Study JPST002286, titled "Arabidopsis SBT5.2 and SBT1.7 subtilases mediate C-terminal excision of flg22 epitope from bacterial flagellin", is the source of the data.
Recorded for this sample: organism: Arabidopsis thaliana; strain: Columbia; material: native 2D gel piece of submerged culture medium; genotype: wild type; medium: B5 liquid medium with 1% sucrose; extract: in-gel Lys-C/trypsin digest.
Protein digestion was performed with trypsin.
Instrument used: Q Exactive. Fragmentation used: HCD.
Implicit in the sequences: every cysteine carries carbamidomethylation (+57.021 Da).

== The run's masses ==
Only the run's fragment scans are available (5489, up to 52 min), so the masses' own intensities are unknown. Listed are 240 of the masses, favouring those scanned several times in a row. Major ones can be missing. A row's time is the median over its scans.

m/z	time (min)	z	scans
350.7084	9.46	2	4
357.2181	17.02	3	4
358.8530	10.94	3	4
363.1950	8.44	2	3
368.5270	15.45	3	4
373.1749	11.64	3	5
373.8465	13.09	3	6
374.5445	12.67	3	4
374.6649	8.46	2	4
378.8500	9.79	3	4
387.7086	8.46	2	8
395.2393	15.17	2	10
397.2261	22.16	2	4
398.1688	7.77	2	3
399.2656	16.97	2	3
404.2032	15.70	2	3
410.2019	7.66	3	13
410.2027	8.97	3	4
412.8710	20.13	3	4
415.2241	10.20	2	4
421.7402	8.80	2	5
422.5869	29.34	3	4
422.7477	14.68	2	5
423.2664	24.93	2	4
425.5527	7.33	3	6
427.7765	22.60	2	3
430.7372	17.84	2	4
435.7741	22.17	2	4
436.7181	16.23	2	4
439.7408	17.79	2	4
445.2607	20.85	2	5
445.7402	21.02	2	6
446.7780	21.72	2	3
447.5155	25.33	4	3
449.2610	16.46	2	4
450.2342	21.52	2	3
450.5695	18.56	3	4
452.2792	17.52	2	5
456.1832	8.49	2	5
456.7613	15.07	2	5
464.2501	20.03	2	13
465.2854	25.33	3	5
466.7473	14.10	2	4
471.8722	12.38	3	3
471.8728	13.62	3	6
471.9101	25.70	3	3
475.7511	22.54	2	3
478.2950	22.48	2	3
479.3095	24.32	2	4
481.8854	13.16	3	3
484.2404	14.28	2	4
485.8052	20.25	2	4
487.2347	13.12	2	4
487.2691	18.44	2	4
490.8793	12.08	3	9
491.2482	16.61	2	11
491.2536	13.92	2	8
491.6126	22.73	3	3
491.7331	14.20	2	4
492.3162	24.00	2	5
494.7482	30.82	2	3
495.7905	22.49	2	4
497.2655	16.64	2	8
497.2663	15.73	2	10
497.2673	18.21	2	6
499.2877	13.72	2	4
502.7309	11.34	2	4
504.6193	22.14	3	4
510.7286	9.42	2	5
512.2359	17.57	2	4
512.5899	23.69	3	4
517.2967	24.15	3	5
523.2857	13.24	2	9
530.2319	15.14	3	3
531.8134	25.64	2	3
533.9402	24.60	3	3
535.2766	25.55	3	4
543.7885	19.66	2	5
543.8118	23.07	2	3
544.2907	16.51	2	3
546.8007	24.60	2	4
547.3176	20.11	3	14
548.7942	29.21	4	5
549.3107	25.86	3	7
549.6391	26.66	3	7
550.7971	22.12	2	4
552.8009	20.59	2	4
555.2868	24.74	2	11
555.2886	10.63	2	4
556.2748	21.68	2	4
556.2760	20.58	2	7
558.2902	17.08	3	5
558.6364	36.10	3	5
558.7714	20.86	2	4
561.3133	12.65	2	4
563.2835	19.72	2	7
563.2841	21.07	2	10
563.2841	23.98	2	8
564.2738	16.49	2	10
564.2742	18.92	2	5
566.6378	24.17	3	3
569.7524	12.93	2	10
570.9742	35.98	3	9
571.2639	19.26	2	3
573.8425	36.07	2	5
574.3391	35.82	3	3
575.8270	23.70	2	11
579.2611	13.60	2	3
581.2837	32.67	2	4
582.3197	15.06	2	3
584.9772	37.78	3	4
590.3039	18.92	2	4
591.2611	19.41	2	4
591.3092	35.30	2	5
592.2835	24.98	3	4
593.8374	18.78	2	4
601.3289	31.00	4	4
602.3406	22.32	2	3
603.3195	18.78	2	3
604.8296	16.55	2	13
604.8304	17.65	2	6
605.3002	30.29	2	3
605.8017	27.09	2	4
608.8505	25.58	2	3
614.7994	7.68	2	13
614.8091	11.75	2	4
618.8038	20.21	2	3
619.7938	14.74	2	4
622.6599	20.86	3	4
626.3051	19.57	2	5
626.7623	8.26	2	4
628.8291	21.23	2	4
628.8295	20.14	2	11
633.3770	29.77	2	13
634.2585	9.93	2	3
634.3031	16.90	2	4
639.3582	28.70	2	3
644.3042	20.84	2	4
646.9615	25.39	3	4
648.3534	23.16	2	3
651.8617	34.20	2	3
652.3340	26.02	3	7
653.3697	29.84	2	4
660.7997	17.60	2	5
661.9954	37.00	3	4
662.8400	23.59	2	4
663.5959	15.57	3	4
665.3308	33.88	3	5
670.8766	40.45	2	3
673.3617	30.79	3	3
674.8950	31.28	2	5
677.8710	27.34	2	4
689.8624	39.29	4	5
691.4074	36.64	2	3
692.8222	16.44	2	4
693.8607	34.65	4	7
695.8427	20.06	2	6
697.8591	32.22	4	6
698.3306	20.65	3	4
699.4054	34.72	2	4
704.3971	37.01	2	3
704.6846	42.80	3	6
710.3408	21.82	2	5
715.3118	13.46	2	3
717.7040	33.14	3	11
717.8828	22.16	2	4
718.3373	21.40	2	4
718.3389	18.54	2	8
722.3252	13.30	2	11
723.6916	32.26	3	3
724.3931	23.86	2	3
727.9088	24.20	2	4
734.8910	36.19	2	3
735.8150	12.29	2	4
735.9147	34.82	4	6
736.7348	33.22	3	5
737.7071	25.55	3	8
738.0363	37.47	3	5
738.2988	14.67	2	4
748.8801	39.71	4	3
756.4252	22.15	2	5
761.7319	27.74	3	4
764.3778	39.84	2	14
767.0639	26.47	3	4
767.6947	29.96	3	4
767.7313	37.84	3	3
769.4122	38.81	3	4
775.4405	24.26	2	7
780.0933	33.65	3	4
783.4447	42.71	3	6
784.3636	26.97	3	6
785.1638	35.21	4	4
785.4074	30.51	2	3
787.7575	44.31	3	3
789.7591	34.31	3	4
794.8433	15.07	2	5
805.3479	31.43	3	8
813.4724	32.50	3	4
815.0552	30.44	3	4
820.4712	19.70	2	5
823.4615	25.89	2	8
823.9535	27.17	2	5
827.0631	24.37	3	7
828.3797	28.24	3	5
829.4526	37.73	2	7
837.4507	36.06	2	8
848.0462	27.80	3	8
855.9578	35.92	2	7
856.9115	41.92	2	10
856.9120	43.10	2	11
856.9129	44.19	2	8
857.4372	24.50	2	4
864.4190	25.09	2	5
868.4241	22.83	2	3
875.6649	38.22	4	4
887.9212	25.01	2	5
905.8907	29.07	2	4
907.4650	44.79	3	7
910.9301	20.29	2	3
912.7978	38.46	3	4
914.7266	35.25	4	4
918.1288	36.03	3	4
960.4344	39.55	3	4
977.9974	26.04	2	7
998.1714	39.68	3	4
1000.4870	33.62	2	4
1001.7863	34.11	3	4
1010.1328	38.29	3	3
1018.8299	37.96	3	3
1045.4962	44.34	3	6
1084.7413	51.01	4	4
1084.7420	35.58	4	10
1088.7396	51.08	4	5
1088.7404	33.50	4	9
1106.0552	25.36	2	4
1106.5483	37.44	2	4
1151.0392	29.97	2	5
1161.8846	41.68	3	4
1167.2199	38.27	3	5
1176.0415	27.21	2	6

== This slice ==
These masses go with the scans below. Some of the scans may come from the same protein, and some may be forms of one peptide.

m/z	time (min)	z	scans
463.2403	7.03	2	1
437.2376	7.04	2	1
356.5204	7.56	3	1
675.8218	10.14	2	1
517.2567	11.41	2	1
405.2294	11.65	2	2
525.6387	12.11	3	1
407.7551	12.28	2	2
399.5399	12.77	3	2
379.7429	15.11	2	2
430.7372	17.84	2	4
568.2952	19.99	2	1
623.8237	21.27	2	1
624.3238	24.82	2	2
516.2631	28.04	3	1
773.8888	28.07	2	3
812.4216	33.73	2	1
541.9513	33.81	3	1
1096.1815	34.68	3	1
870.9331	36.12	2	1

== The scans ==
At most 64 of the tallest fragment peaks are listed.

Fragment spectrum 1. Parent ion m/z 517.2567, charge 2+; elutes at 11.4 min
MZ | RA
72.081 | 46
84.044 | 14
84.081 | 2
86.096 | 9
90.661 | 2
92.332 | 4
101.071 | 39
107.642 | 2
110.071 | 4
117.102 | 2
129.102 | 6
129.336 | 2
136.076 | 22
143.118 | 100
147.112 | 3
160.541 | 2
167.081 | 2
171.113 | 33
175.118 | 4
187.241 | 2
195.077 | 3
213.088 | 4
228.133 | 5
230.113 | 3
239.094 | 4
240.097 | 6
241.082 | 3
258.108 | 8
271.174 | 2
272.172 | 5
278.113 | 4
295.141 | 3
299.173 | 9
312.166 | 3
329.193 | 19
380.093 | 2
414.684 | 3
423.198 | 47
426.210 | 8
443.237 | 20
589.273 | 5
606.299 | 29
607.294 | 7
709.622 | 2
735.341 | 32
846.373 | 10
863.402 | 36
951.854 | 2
Fragment assignments: imm(V) 72.081, imm(E-H2O) 84.044, imm(Q) 101.071, imm(Y) 136.076, a2+ 143.118, b2+ 171.113, y1+ 175.118, int. VQ 228.133, int. QE-CO 230.113, int. QE-H2O 240.097, int. QE 258.108, a3+ 271.174, y2+ 272.172, int. YN 278.113, y5-NH3++ 295.141, b3+ 299.173, y3-NH3+ 312.166, y3+ 329.193, y7-H2O++ 423.198, y4-NH3+ 426.210, y4+ 443.237, y5-NH3+ 589.273, y5+ 606.299, y6+ 735.341, y7-NH3+ 846.373, y7+ 863.402
Potential peptides: {"AVQEYNGPR": "99%"}
From: Protein disulfide isomerase-like 1-1 (PDIL1-1, Q9XI01, Arabidopsis thaliana)

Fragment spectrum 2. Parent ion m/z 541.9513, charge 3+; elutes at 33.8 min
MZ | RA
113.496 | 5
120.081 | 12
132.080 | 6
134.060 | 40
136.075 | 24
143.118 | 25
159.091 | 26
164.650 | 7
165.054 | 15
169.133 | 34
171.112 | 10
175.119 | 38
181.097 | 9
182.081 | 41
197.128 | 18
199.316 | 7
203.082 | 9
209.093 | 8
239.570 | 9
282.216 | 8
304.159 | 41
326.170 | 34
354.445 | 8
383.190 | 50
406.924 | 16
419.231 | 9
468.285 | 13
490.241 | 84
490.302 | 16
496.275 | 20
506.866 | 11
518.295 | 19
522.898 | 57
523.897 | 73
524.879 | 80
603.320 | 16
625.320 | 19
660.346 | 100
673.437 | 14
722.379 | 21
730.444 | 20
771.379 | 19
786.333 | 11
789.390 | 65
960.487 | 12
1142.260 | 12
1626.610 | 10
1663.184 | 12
Fragment assignments: imm(W) 159.091, y1+ 175.119, b2-H2O+ 209.093, y2+ 304.159, int. PVE 326.170, int. PVEG 383.190, b4-H2O+ 419.231, y3+ 490.241, int. PVEGL 496.275, b5-H2O+ 518.295, y4+ 603.320, int. PVEGLE 625.320, y5+ 660.346, b7+ 722.379, y6-H2O+ 771.379, y6+ 789.390
Potential peptides: {"EPIPVEGLEGLWER": "99%"}
From: Monolignol oxidoreductase AtBBE-like 15 (MEE23, O64743, Arabidopsis thaliana)

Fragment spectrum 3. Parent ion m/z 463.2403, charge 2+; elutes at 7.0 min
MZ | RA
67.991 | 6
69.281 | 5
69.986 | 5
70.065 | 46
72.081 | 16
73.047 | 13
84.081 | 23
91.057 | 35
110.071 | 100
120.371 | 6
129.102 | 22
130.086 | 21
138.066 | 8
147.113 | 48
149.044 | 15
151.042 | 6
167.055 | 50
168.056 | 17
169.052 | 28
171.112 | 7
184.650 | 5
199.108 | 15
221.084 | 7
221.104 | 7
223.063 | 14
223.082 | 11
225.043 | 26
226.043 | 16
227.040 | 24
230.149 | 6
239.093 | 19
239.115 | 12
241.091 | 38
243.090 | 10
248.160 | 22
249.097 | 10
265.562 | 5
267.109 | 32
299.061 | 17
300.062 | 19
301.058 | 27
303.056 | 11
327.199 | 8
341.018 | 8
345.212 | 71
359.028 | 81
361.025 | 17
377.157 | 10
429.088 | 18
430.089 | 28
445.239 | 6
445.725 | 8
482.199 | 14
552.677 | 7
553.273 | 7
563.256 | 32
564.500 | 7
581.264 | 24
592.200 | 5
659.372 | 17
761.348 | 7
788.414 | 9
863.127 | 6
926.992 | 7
Fragment assignments: imm(P) 70.065, imm(V) 72.081, imm(K-NH3) 84.081, imm(H) 110.071, y1-H2O+ 129.102, y1-NH3+ 130.086, y1+ 147.113, int. PT-CO 171.112, int. PT 199.108, y2-H2O+ 230.149, a2+ 239.115, y2+ 248.160, b2-H2O+ 249.097, b2+ 267.109, y3-H2O+ 327.199, y3+ 345.212, b3-H2O+ 377.157, b4+ 482.199, a5+ 553.273, b5-H2O+ 563.256, b5+ 581.264, y6+ 659.372, y7+ 788.414
Potential peptides: {"HEQSVPTK": "99%"}
From: Monolignol oxidoreductase AtBBE-like 15 (MEE23, O64743, Arabidopsis thaliana)

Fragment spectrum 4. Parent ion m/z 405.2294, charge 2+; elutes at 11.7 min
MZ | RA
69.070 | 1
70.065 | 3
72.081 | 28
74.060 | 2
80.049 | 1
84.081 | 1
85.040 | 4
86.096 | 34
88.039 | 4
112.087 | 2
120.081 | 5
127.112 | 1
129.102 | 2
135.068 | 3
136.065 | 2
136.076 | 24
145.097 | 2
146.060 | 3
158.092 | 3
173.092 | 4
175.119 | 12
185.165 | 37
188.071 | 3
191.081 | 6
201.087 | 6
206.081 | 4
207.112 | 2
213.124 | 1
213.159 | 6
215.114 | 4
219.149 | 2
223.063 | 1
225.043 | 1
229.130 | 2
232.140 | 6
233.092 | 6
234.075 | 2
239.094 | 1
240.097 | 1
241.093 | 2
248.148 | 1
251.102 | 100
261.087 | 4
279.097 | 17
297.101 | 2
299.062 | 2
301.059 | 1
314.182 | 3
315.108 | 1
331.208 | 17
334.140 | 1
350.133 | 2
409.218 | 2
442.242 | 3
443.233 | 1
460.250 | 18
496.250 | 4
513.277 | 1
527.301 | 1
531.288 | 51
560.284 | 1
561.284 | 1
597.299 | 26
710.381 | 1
Fragment assignments: imm(V) 72.081, imm(T) 74.060, imm(L/I) 86.096, imm(R-NH3) 112.087, imm(Y) 136.076, y1-NH3+ 158.092, y1+ 175.119, a2+ 185.165, b2+ 213.159, y2-NH3+ 229.130, y3+ 409.218, y4+ 496.250, y5+ 597.299, y6+ 710.381
Potential peptides: {"VITSYAR": "75%", "another sequence or form": "25%"}
From: Probable pectinesterase/pectinesterase inhibitor 25 (PME25, Q94CB1, Arabidopsis thaliana), if the peptide is right

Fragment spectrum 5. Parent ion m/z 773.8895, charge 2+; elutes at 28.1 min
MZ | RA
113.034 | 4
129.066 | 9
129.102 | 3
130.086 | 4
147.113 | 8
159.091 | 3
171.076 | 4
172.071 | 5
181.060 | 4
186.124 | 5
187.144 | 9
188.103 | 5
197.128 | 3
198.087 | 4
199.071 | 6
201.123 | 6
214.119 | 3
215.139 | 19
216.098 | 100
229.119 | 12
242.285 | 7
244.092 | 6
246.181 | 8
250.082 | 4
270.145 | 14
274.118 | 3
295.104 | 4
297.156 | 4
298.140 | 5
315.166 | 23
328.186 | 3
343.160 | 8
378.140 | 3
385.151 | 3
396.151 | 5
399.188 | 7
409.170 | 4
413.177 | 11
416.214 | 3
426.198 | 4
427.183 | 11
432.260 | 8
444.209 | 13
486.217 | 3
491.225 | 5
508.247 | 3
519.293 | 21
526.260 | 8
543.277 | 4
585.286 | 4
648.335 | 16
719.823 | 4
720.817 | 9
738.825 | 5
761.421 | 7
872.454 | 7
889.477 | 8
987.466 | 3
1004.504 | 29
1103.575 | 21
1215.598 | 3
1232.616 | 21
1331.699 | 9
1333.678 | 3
Fragment assignments: y1-H2O+ 129.102, y1-NH3+ 130.086, y1+ 147.113, imm(W) 159.091, int. NV-CO 186.124, a2+ 188.103, b2-H2O+ 198.087, b2-NH3+ 199.071, int. VE-CO 201.123, int. NV 214.119, b2+ 216.098, int. VE 229.119, int. DQ 244.092, y2+ 246.181, int. SW 274.118, b3-H2O+ 297.156, b3-NH3+ 298.140, b3+ 315.166, int. VEV 328.186, int. NVE 343.160, a4+ 416.214, b4-H2O+ 426.198, b4-NH3+ 427.183, y3+ 432.260, b4+ 444.209, int. DQIE 486.217, y4+ 519.293, b5+ 543.277, y5+ 648.335, y6+ 761.421, y7-NH3+ 872.454, y7+ 889.477, y8+ 1004.504, y9+ 1103.575, y10-NH3+ 1215.598, y10+ 1232.616
Potential peptides: {"TNVEVDQIESWVK": "99%"}
From: Protein disulfide isomerase-like 1-1 (PDIL1-1, Q9XI01, Arabidopsis thaliana)

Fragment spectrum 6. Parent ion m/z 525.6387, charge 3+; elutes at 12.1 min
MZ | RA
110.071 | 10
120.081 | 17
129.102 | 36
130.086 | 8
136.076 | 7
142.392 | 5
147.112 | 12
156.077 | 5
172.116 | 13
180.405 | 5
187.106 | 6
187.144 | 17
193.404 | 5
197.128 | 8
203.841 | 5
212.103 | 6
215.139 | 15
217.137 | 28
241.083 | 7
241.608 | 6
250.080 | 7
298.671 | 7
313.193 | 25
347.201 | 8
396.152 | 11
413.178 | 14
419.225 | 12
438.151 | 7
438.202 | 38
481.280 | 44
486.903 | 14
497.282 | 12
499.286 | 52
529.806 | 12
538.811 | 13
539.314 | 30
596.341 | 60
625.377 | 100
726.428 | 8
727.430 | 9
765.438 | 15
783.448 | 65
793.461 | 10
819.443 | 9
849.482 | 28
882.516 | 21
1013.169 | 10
Fragment assignments: y1-H2O+ 129.102, y1-NH3+ 130.086, y1+ 147.112, y2-NH3+ 187.106, int. PV 197.128, b6++ 298.671, y6++ 313.193, b7++ 347.201, b5-H2O+ 481.280, b5+ 499.286, y11-H2O++ 529.806, y11++ 538.811, b6+ 596.341, y6+ 625.377, y7+ 726.428, y8-H2O+ 765.438, y8+ 783.448, b9+ 849.482, y9+ 882.516
Potential peptides: {"KLAADPPVGTPARPGK": "90%"}
From: glucan endo-1,3-beta-D-glucosidase (At3g07320, A0A654F4Y2, Arabidopsis thaliana)

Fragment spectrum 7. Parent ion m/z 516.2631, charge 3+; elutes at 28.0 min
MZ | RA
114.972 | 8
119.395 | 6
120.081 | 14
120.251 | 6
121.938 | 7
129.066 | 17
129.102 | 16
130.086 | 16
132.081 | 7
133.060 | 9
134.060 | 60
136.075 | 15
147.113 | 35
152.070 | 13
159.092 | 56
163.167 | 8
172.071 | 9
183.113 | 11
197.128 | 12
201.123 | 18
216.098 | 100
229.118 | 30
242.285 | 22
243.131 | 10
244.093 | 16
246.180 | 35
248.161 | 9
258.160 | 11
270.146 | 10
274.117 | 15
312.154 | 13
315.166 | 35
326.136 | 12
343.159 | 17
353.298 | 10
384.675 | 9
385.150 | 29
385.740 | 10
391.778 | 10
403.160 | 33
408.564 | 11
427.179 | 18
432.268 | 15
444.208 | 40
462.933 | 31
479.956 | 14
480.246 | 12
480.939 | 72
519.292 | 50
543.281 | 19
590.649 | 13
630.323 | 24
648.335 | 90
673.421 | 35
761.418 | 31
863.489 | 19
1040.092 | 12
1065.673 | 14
The same neutral mass as scan 5, at another charge and at about the same time. Recurring here: scan 5's b3+, b4+, b5+, y1+, y2+, y4+, y5+ and y6+.
Fragment assignments: y1-H2O+ 129.102, y1-NH3+ 130.086, y1+ 147.113, imm(W) 159.092, int. VE-CO 201.123, b2+ 216.098, int. VE 229.118, int. DQ 244.093, y2+ 246.180, int. SW 274.117, b3+ 315.166, int. NVE 343.159, int. ESW-H2O 385.150, int. ESW 403.160, b4-NH3+ 427.179, b4+ 444.208, y4+ 519.292, b5+ 543.281, y5-H2O+ 630.323, y5+ 648.335, y6+ 761.418
Potential peptides: {"TNVEVDQIESWVK": "99%"}
From: Protein disulfide isomerase-like 1-1 (PDIL1-1, Q9XI01, Arabidopsis thaliana)

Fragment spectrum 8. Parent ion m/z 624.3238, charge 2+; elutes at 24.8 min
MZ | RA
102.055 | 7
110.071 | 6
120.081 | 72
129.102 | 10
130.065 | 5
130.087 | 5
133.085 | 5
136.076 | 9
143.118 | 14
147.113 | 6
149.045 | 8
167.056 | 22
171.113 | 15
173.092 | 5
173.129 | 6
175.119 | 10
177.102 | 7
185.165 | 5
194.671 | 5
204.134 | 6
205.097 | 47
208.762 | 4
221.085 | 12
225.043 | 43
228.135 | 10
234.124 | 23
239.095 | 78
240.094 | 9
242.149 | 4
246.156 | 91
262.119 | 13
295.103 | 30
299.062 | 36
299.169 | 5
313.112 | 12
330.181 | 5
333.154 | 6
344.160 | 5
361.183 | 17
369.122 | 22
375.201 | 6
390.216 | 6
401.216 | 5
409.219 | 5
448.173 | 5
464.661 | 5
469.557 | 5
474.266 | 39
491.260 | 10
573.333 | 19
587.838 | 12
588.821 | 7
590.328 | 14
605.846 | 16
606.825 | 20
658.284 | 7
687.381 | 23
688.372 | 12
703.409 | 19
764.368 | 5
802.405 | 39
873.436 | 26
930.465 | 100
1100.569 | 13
Fragment assignments: imm(F) 120.081, int. GL-CO 143.118, int. GL 171.113, y1+ 175.119, a2+ 177.102, b2+ 205.097, int. GLG 228.135, int. LGA 242.149, y2+ 246.156, int. GLGA 299.169, y3-NH3+ 344.160, y3+ 361.183, b4+ 375.201, y4+ 474.266, y5+ 573.333, b7-NH3+ 658.284, y6+ 687.381, y7+ 802.405, y8+ 873.436, y9+ 930.465, y11+ 1100.569
Potential peptides: {"FGLGADNVLDAR": "95%"}
From: Monolignol oxidoreductase AtBBE-like 15 (MEE23, O64743, Arabidopsis thaliana) (or a close relative)

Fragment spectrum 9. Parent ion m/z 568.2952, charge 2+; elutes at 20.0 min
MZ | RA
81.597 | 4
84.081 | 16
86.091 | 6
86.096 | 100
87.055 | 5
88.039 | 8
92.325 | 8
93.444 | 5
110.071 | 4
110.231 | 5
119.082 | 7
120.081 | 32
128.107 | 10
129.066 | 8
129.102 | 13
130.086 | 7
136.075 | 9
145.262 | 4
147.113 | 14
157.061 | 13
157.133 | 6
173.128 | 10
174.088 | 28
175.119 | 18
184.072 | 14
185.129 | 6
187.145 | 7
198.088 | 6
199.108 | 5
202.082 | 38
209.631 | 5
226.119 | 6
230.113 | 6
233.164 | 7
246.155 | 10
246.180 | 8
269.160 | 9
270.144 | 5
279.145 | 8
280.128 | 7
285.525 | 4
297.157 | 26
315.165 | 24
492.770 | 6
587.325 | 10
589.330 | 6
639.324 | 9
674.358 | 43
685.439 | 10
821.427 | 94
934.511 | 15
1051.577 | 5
Fragment assignments: imm(L/I) 86.096, a1+ 87.055, imm(F) 120.081, int. LA-CO 157.133, a2+ 174.088, y1+ 175.119, b2-H2O+ 184.072, int. LA 185.129, b2+ 202.082, y2+ 246.155, b3-H2O+ 297.157, b3+ 315.165, y5+ 587.325, y6+ 674.358, y7+ 821.427, y8+ 934.511
Potential peptides: {"NSIFSNNLAR": "99%"}
From: Alpha-L-fucosidase 1 (FUC1, Q8GW72, Arabidopsis thaliana)

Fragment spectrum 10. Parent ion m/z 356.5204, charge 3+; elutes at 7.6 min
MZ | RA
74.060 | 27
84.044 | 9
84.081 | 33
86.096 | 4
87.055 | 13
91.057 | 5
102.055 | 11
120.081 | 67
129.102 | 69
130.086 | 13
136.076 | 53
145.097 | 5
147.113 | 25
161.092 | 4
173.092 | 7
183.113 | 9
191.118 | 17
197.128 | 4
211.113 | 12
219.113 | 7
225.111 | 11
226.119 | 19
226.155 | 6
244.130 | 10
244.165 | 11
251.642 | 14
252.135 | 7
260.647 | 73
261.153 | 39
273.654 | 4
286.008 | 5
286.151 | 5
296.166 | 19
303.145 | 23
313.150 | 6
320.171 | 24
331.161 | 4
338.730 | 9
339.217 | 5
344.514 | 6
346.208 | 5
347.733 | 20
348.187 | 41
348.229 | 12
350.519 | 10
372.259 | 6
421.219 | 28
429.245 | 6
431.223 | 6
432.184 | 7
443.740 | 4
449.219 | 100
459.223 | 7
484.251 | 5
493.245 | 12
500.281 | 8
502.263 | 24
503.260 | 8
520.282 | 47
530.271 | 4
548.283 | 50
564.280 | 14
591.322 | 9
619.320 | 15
Fragment assignments: y1++ 74.060, imm(E-H2O) 84.044, imm(K-NH3) 84.081, imm(N) 87.055, imm(E) 102.055, y1-H2O+ 129.102, y1-NH3+ 130.086, imm(Y) 136.076, int. AT-CO 145.097, y1+ 147.113, int. AT 173.092, b3++ 225.111, y2-NH3+ 244.130, y2+ 261.153, int. RE 286.151, b2-NH3+ 303.145, b2+ 320.171, y3-NH3+ 331.161, y3+ 348.187, precursor-H2O+++ 350.519, a3+ 421.219, y4-H2O+ 431.223, b3-NH3+ 432.184, y8-H2O++ 443.740, b3+ 449.219, y5-H2O+ 502.263, b4-H2O+ 530.271, b4+ 548.283, a5+ 591.322, b5+ 619.320
Potential peptides: {"YREVATSNK": "99%"}
From: Protein disulfide isomerase-like 1-1 (PDIL1-1, Q9XI01, Arabidopsis thaliana) (or a close relative)

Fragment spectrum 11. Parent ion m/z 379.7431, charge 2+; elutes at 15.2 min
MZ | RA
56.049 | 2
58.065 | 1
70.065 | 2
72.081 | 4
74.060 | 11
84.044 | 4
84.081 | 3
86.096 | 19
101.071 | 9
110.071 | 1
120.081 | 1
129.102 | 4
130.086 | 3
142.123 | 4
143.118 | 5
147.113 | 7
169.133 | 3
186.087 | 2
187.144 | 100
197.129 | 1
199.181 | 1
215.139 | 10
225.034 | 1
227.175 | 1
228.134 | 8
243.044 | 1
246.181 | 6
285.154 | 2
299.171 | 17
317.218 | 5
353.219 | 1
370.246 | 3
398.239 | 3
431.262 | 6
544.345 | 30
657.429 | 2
Fragment assignments: imm(V) 72.081, a1+ 74.060, imm(K-NH3) 84.081, imm(L/I) 86.096, y1-H2O+ 129.102, y1-NH3+ 130.086, y1+ 147.113, int. NA 186.087, a2+ 187.144, b2-H2O+ 197.129, int. IL-CO 199.181, b2+ 215.139, int. IL 227.175, int. LN 228.134, y2+ 246.181, int. NAV 285.154, int. LNA 299.171, y3+ 317.218, int. LNAV 398.239, y4+ 431.262, y5+ 544.345, y6+ 657.429
Potential peptides: {"TILNAVK": "98%"}
From: Probable pectinesterase/pectinesterase inhibitor 25 (PME25, Q94CB1, Arabidopsis thaliana) (or a close relative)

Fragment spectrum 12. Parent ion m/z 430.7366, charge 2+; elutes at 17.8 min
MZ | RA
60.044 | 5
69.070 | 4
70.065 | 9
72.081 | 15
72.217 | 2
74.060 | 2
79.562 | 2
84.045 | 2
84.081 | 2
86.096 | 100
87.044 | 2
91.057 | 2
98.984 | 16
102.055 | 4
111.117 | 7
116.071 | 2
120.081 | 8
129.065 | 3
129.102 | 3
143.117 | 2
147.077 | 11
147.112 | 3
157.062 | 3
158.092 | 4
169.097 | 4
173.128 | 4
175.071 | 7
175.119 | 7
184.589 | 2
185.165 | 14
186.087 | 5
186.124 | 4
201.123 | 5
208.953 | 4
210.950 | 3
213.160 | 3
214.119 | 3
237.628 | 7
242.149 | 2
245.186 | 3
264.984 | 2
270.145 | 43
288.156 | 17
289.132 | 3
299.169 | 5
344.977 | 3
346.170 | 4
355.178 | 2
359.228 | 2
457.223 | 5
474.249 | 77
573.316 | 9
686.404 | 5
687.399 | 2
Fragment assignments: a1+ 60.044, imm(P) 70.065, imm(V) 72.081, imm(L/I) 86.096, a2+ 147.077, b2-H2O+ 157.062, y1-NH3+ 158.092, int. PA 169.097, int. SL-CO 173.128, b2+ 175.071, y1+ 175.119, int. LV-CO 185.165, int. SL 201.123, int. LV 213.160, y4++ 237.628, b3-H2O+ 270.145, b3+ 288.156, y2-NH3+ 289.132, y4-NH3+ 457.223, y4+ 474.249, y5+ 573.316, y6+ 686.404
Potential peptides: {"SSLVPAMR": "95%"}
From: glucan endo-1,3-beta-D-glucosidase (At3g07320, A0A654F4Y2, Arabidopsis thaliana)

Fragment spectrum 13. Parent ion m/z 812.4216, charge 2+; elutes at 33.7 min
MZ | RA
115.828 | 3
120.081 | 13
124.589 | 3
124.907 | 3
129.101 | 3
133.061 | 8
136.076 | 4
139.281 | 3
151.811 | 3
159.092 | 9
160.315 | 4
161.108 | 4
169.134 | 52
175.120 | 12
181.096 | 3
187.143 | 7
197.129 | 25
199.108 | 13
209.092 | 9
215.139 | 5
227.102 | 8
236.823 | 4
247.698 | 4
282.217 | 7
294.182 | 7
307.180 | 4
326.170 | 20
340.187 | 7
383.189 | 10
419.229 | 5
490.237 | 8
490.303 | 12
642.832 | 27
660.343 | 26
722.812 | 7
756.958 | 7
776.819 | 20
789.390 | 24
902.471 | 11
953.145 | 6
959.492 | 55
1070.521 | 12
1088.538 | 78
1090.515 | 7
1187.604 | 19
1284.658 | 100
Same neutral mass as scan 2, at another charge and at about the same time. Recurring here: scan 2's y1+, y3+, y5+ and y6+.
Fragment assignments: imm(W) 159.092, int. PV-CO 169.134, y1+ 175.120, int. PV 197.129, a2+ 199.108, b2-H2O+ 209.092, b2+ 227.102, int. PVE 326.170, b3+ 340.187, int. PVEG 383.189, b4-H2O+ 419.229, y3+ 490.237, y11++ 642.832, y5+ 660.343, y6+ 789.390, y7+ 902.471, y8+ 959.492, y9-H2O+ 1070.521, y9+ 1088.538, y10+ 1187.604, y11+ 1284.658
Potential peptides: {"EPIPVEGLEGLWER": "99%"}
From: Monolignol oxidoreductase AtBBE-like 15 (MEE23, O64743, Arabidopsis thaliana)

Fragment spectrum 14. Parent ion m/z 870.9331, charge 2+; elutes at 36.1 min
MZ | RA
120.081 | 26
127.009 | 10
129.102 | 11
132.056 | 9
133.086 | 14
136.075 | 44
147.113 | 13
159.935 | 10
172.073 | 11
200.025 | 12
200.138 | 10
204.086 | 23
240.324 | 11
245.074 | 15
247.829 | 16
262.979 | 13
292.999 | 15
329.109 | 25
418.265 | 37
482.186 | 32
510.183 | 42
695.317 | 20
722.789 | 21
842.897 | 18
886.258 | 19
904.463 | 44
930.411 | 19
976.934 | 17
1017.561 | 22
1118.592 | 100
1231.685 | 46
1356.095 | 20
Fragment assignments: y1-H2O+ 129.102, imm(Y) 136.075, y1+ 147.113, b4-H2O+ 329.109, y4+ 418.265, a5+ 482.186, b5+ 510.183, y8+ 904.463, y9+ 1017.561, y10+ 1118.592, y11+ 1231.685
Potential peptides: {"DSSGYITIDELESALK": "90%"}
From: Calcium-dependent protein kinase 9 (CPK9, Q38868, Arabidopsis thaliana)

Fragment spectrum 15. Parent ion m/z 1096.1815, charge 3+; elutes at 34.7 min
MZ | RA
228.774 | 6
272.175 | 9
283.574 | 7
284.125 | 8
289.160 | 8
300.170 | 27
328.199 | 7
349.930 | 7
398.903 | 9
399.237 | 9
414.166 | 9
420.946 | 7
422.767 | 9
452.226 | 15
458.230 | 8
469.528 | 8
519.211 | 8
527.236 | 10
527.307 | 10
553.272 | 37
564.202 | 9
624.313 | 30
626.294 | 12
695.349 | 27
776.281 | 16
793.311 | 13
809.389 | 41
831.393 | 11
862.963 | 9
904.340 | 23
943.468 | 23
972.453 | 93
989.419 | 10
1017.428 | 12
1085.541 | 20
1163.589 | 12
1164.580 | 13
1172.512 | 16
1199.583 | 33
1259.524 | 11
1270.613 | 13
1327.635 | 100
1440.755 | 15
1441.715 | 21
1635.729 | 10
Fragment assignments: a2+ 272.175, y2+ 289.160, b2+ 300.170, b3+ 399.237, y3+ 452.226, y4+ 553.272, y5+ 624.313, y6+ 695.349, y7+ 809.389, b8+ 943.468, y8+ 972.453, y9+ 1085.541, y10+ 1199.583, y11+ 1270.613, y12+ 1327.635
Potential peptides: {"IWVAETGWPNNGDYDQIGANIYNAATYNR": "99%"}
From: glucan endo-1,3-beta-D-glucosidase (At3g07320, A0A654F4Y2, Arabidopsis thaliana)

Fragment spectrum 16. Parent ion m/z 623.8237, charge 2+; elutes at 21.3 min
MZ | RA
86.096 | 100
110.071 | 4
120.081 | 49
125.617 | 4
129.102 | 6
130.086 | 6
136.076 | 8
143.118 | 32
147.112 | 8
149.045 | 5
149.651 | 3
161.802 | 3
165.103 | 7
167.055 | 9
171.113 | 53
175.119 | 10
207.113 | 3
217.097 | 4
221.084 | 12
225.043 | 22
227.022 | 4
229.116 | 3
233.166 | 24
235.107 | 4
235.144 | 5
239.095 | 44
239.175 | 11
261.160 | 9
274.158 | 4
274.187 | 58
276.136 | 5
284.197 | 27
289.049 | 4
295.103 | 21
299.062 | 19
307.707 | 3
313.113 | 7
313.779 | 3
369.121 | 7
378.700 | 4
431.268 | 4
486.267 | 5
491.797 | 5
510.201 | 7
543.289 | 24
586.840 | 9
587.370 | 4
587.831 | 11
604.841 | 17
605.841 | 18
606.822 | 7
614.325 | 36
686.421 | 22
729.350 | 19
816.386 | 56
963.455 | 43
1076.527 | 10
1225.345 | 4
Fragment assignments: imm(L/I) 86.096, imm(F) 120.081, a2+ 143.118, b2+ 171.113, y1+ 175.119, int. FS-CO 207.113, int. FS-H2O 217.097, int. IF-CO 233.166, int. FS 235.107, int. IF 261.160, y2+ 274.187, b3+ 284.197, b4+ 431.268, y4+ 486.267, y5+ 543.289, y6+ 614.325, y7+ 729.350, y8+ 816.386, y9+ 963.455
Potential peptides: {"AVIFSDAGPDVR": "99%"}
From: Alpha-L-fucosidase 1 (FUC1, Q8GW72, Arabidopsis thaliana)

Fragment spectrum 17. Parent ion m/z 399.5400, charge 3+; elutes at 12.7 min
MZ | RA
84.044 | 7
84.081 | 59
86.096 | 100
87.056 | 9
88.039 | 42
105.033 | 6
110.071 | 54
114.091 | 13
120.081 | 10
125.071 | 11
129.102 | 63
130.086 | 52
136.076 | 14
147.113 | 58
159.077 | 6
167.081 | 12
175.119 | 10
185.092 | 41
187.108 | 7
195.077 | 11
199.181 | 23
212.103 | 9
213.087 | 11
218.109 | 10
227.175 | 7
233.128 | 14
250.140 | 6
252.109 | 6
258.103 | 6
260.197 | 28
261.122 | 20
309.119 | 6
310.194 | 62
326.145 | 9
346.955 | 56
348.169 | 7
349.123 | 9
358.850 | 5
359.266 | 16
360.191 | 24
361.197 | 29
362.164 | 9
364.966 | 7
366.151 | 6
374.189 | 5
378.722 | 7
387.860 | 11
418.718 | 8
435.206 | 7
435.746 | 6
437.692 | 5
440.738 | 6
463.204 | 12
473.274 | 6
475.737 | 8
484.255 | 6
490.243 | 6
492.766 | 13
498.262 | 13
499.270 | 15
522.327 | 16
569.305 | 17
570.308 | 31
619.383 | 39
Fragment assignments: imm(K-NH3) 84.081, imm(L/I) 86.096, imm(N) 87.056, a1+ 88.039, imm(H) 110.071, y1-H2O+ 129.102, y1-NH3+ 130.086, imm(Y) 136.076, y1+ 147.113, a2+ 185.092, b2-H2O+ 195.077, int. PN 212.103, b2+ 213.087, int. PY-CO 233.128, int. NH 252.109, y2+ 260.197, int. PY 261.122, b3-H2O+ 309.119, y5++ 310.194, int. PNN 326.145, y3+ 359.266, int. PYV 360.191, y9+++ 361.197, int. NNH 366.151, y6++ 378.722, y7++ 435.746, int. PNNH 463.204, int. PYVI 473.274, y8-NH3++ 484.255, y8++ 492.766, y4+ 522.327, y5+ 619.383
Potential peptides: {"DPNNHPYVIK": "99%"}
From: Protein disulfide isomerase-like 1-1 (PDIL1-1, Q9XI01, Arabidopsis thaliana)

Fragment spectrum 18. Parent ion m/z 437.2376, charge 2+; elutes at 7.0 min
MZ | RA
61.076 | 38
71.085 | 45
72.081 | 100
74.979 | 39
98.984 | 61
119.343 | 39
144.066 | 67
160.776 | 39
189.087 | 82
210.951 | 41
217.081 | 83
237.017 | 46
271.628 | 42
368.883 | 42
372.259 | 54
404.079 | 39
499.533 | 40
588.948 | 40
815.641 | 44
Fragment assignments: imm(V) 72.081, a2+ 189.087, b2+ 217.081, y3+ 372.259
Potential peptides: {"DTVGEPKK": "90%"}
From: Protein disulfide isomerase-like 1-1 (PDIL1-1, Q9XI01, Arabidopsis thaliana)

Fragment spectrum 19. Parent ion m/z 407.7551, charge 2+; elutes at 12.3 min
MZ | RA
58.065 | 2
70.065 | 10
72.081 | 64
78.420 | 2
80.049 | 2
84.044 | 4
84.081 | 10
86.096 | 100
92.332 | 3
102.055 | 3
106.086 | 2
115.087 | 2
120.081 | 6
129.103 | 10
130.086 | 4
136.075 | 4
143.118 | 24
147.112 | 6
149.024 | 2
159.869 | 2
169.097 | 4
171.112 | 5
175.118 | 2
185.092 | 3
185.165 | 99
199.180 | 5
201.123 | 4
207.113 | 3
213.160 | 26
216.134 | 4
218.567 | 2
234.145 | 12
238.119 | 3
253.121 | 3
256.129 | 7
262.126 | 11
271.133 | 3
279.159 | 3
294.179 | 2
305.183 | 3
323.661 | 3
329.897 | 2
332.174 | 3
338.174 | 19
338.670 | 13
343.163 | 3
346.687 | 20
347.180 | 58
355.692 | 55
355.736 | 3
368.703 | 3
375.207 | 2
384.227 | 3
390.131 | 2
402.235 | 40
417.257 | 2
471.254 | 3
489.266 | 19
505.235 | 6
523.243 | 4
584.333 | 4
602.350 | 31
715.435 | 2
Fragment assignments: imm(P) 70.065, imm(V) 72.081, imm(K-NH3) 84.081, imm(L/I) 86.096, y1-H2O+ 129.103, y1-NH3+ 130.086, y1+ 147.112, int. PA 169.097, int. SP 185.092, a2+ 185.165, int. IS 201.123, b2+ 213.160, y2-H2O+ 216.134, y2+ 234.145, int. SPA-H2O 238.119, int. SPA 256.129, y3+ 305.183, int. SPAS 343.163, y4-H2O+ 384.227, y4+ 402.235, y5-H2O+ 471.254, y5+ 489.266, y6-H2O+ 584.333, y6+ 602.350, y7+ 715.435
Potential peptides: {"VIISPASK": "99%"}
From: Monolignol oxidoreductase AtBBE-like 15 (MEE23, O64743, Arabidopsis thaliana)

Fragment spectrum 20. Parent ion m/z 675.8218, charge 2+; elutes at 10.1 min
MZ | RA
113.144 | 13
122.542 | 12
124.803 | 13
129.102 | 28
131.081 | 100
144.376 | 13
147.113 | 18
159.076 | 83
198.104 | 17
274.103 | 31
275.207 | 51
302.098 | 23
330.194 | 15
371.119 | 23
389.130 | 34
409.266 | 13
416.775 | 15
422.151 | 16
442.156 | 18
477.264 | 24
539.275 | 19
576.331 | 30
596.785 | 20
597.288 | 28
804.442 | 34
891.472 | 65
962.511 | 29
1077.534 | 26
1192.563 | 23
Fragment assignments: y1-H2O+ 129.102, a2+ 131.081, y1+ 147.113, b2+ 159.076, b3+ 274.103, y2+ 275.207, int. ADD 302.098, b4-H2O+ 371.119, b4+ 389.130, b5-H2O+ 442.156, y4+ 477.264, y10++ 539.275, y5+ 576.331, y11++ 596.785, y11++ M+1 597.288, y7+ 804.442, y8+ 891.472, y9+ 962.511, y10+ 1077.534, y11+ 1192.563
Potential peptides: {"SADDASEVVSDKK": "99%"}
From: Protein disulfide isomerase-like 1-1 (PDIL1-1, Q9XI01, Arabidopsis thaliana)

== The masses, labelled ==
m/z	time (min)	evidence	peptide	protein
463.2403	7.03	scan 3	HEQSVPTK	MEE23
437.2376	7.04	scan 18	DTVGEPKK	PDIL1-1
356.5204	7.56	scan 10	YREVATSNK	PDIL1-1 (or a close relative)
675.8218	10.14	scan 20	SADDASEVVSDKK	PDIL1-1
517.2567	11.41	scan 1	AVQEYNGPR	PDIL1-1
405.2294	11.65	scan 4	VITSYAR (uncertain)	PME25, if the peptide is right
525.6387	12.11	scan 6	KLAADPPVGTPARPGK	glucan endo-1,3-beta-D-glucosidase (A0A654F4Y2)
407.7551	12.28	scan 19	VIISPASK	MEE23
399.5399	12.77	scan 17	DPNNHPYVIK	PDIL1-1
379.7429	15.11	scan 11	TILNAVK	PME25 (or a close relative)
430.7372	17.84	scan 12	SSLVPAMR	glucan endo-1,3-beta-D-glucosidase (A0A654F4Y2)
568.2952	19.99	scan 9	NSIFSNNLAR	FUC1
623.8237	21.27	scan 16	AVIFSDAGPDVR	FUC1
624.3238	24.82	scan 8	FGLGADNVLDAR	MEE23 (or a close relative)
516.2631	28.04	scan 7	TNVEVDQIESWVK	PDIL1-1
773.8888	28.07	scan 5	TNVEVDQIESWVK	PDIL1-1
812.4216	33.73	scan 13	EPIPVEGLEGLWER	MEE23
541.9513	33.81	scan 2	EPIPVEGLEGLWER	MEE23
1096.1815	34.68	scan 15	IWVAETGWPNNGDYDQIGANIYNAATYNR	glucan endo-1,3-beta-D-glucosidase (A0A654F4Y2)
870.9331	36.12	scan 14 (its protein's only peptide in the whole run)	DSSGYITIDELESALK	CPK9 (rests on one peptide)

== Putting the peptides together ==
- Scans 1, 5, 7, 10, 17, 18 and 20: 6 peptides of Protein disulfide isomerase-like 1-1 (PDIL1-1, Q9XI01, Arabidopsis thaliana). These scans cover residues 119-127, 149-161, 252-261, 288-296, 340-352 and 482-489 of its 501 residues. 1 of the peptides could also come from a close relative.
- Scans 2, 3, 8, 13 and 19: 4 peptides of Monolignol oxidoreductase AtBBE-like 15 (MEE23, O64743, Arabidopsis thaliana). These scans cover residues 200-211, 293-300, 386-399 and 523-530 of its 532 residues. 1 of the peptides could also come from a close relative.
- Scans 6, 12 and 15: 3 peptides of glucan endo-1,3-beta-D-glucosidase (At3g07320, A0A654F4Y2, Arabidopsis thaliana). These scans cover residues 129-136, 260-288 and 293-308 of its 460 residues.
- Scans 9 and 16: 2 peptides of Alpha-L-fucosidase 1 (FUC1, Q8GW72, Arabidopsis thaliana). These scans cover residues 219-230 and 341-350 of its 506 residues.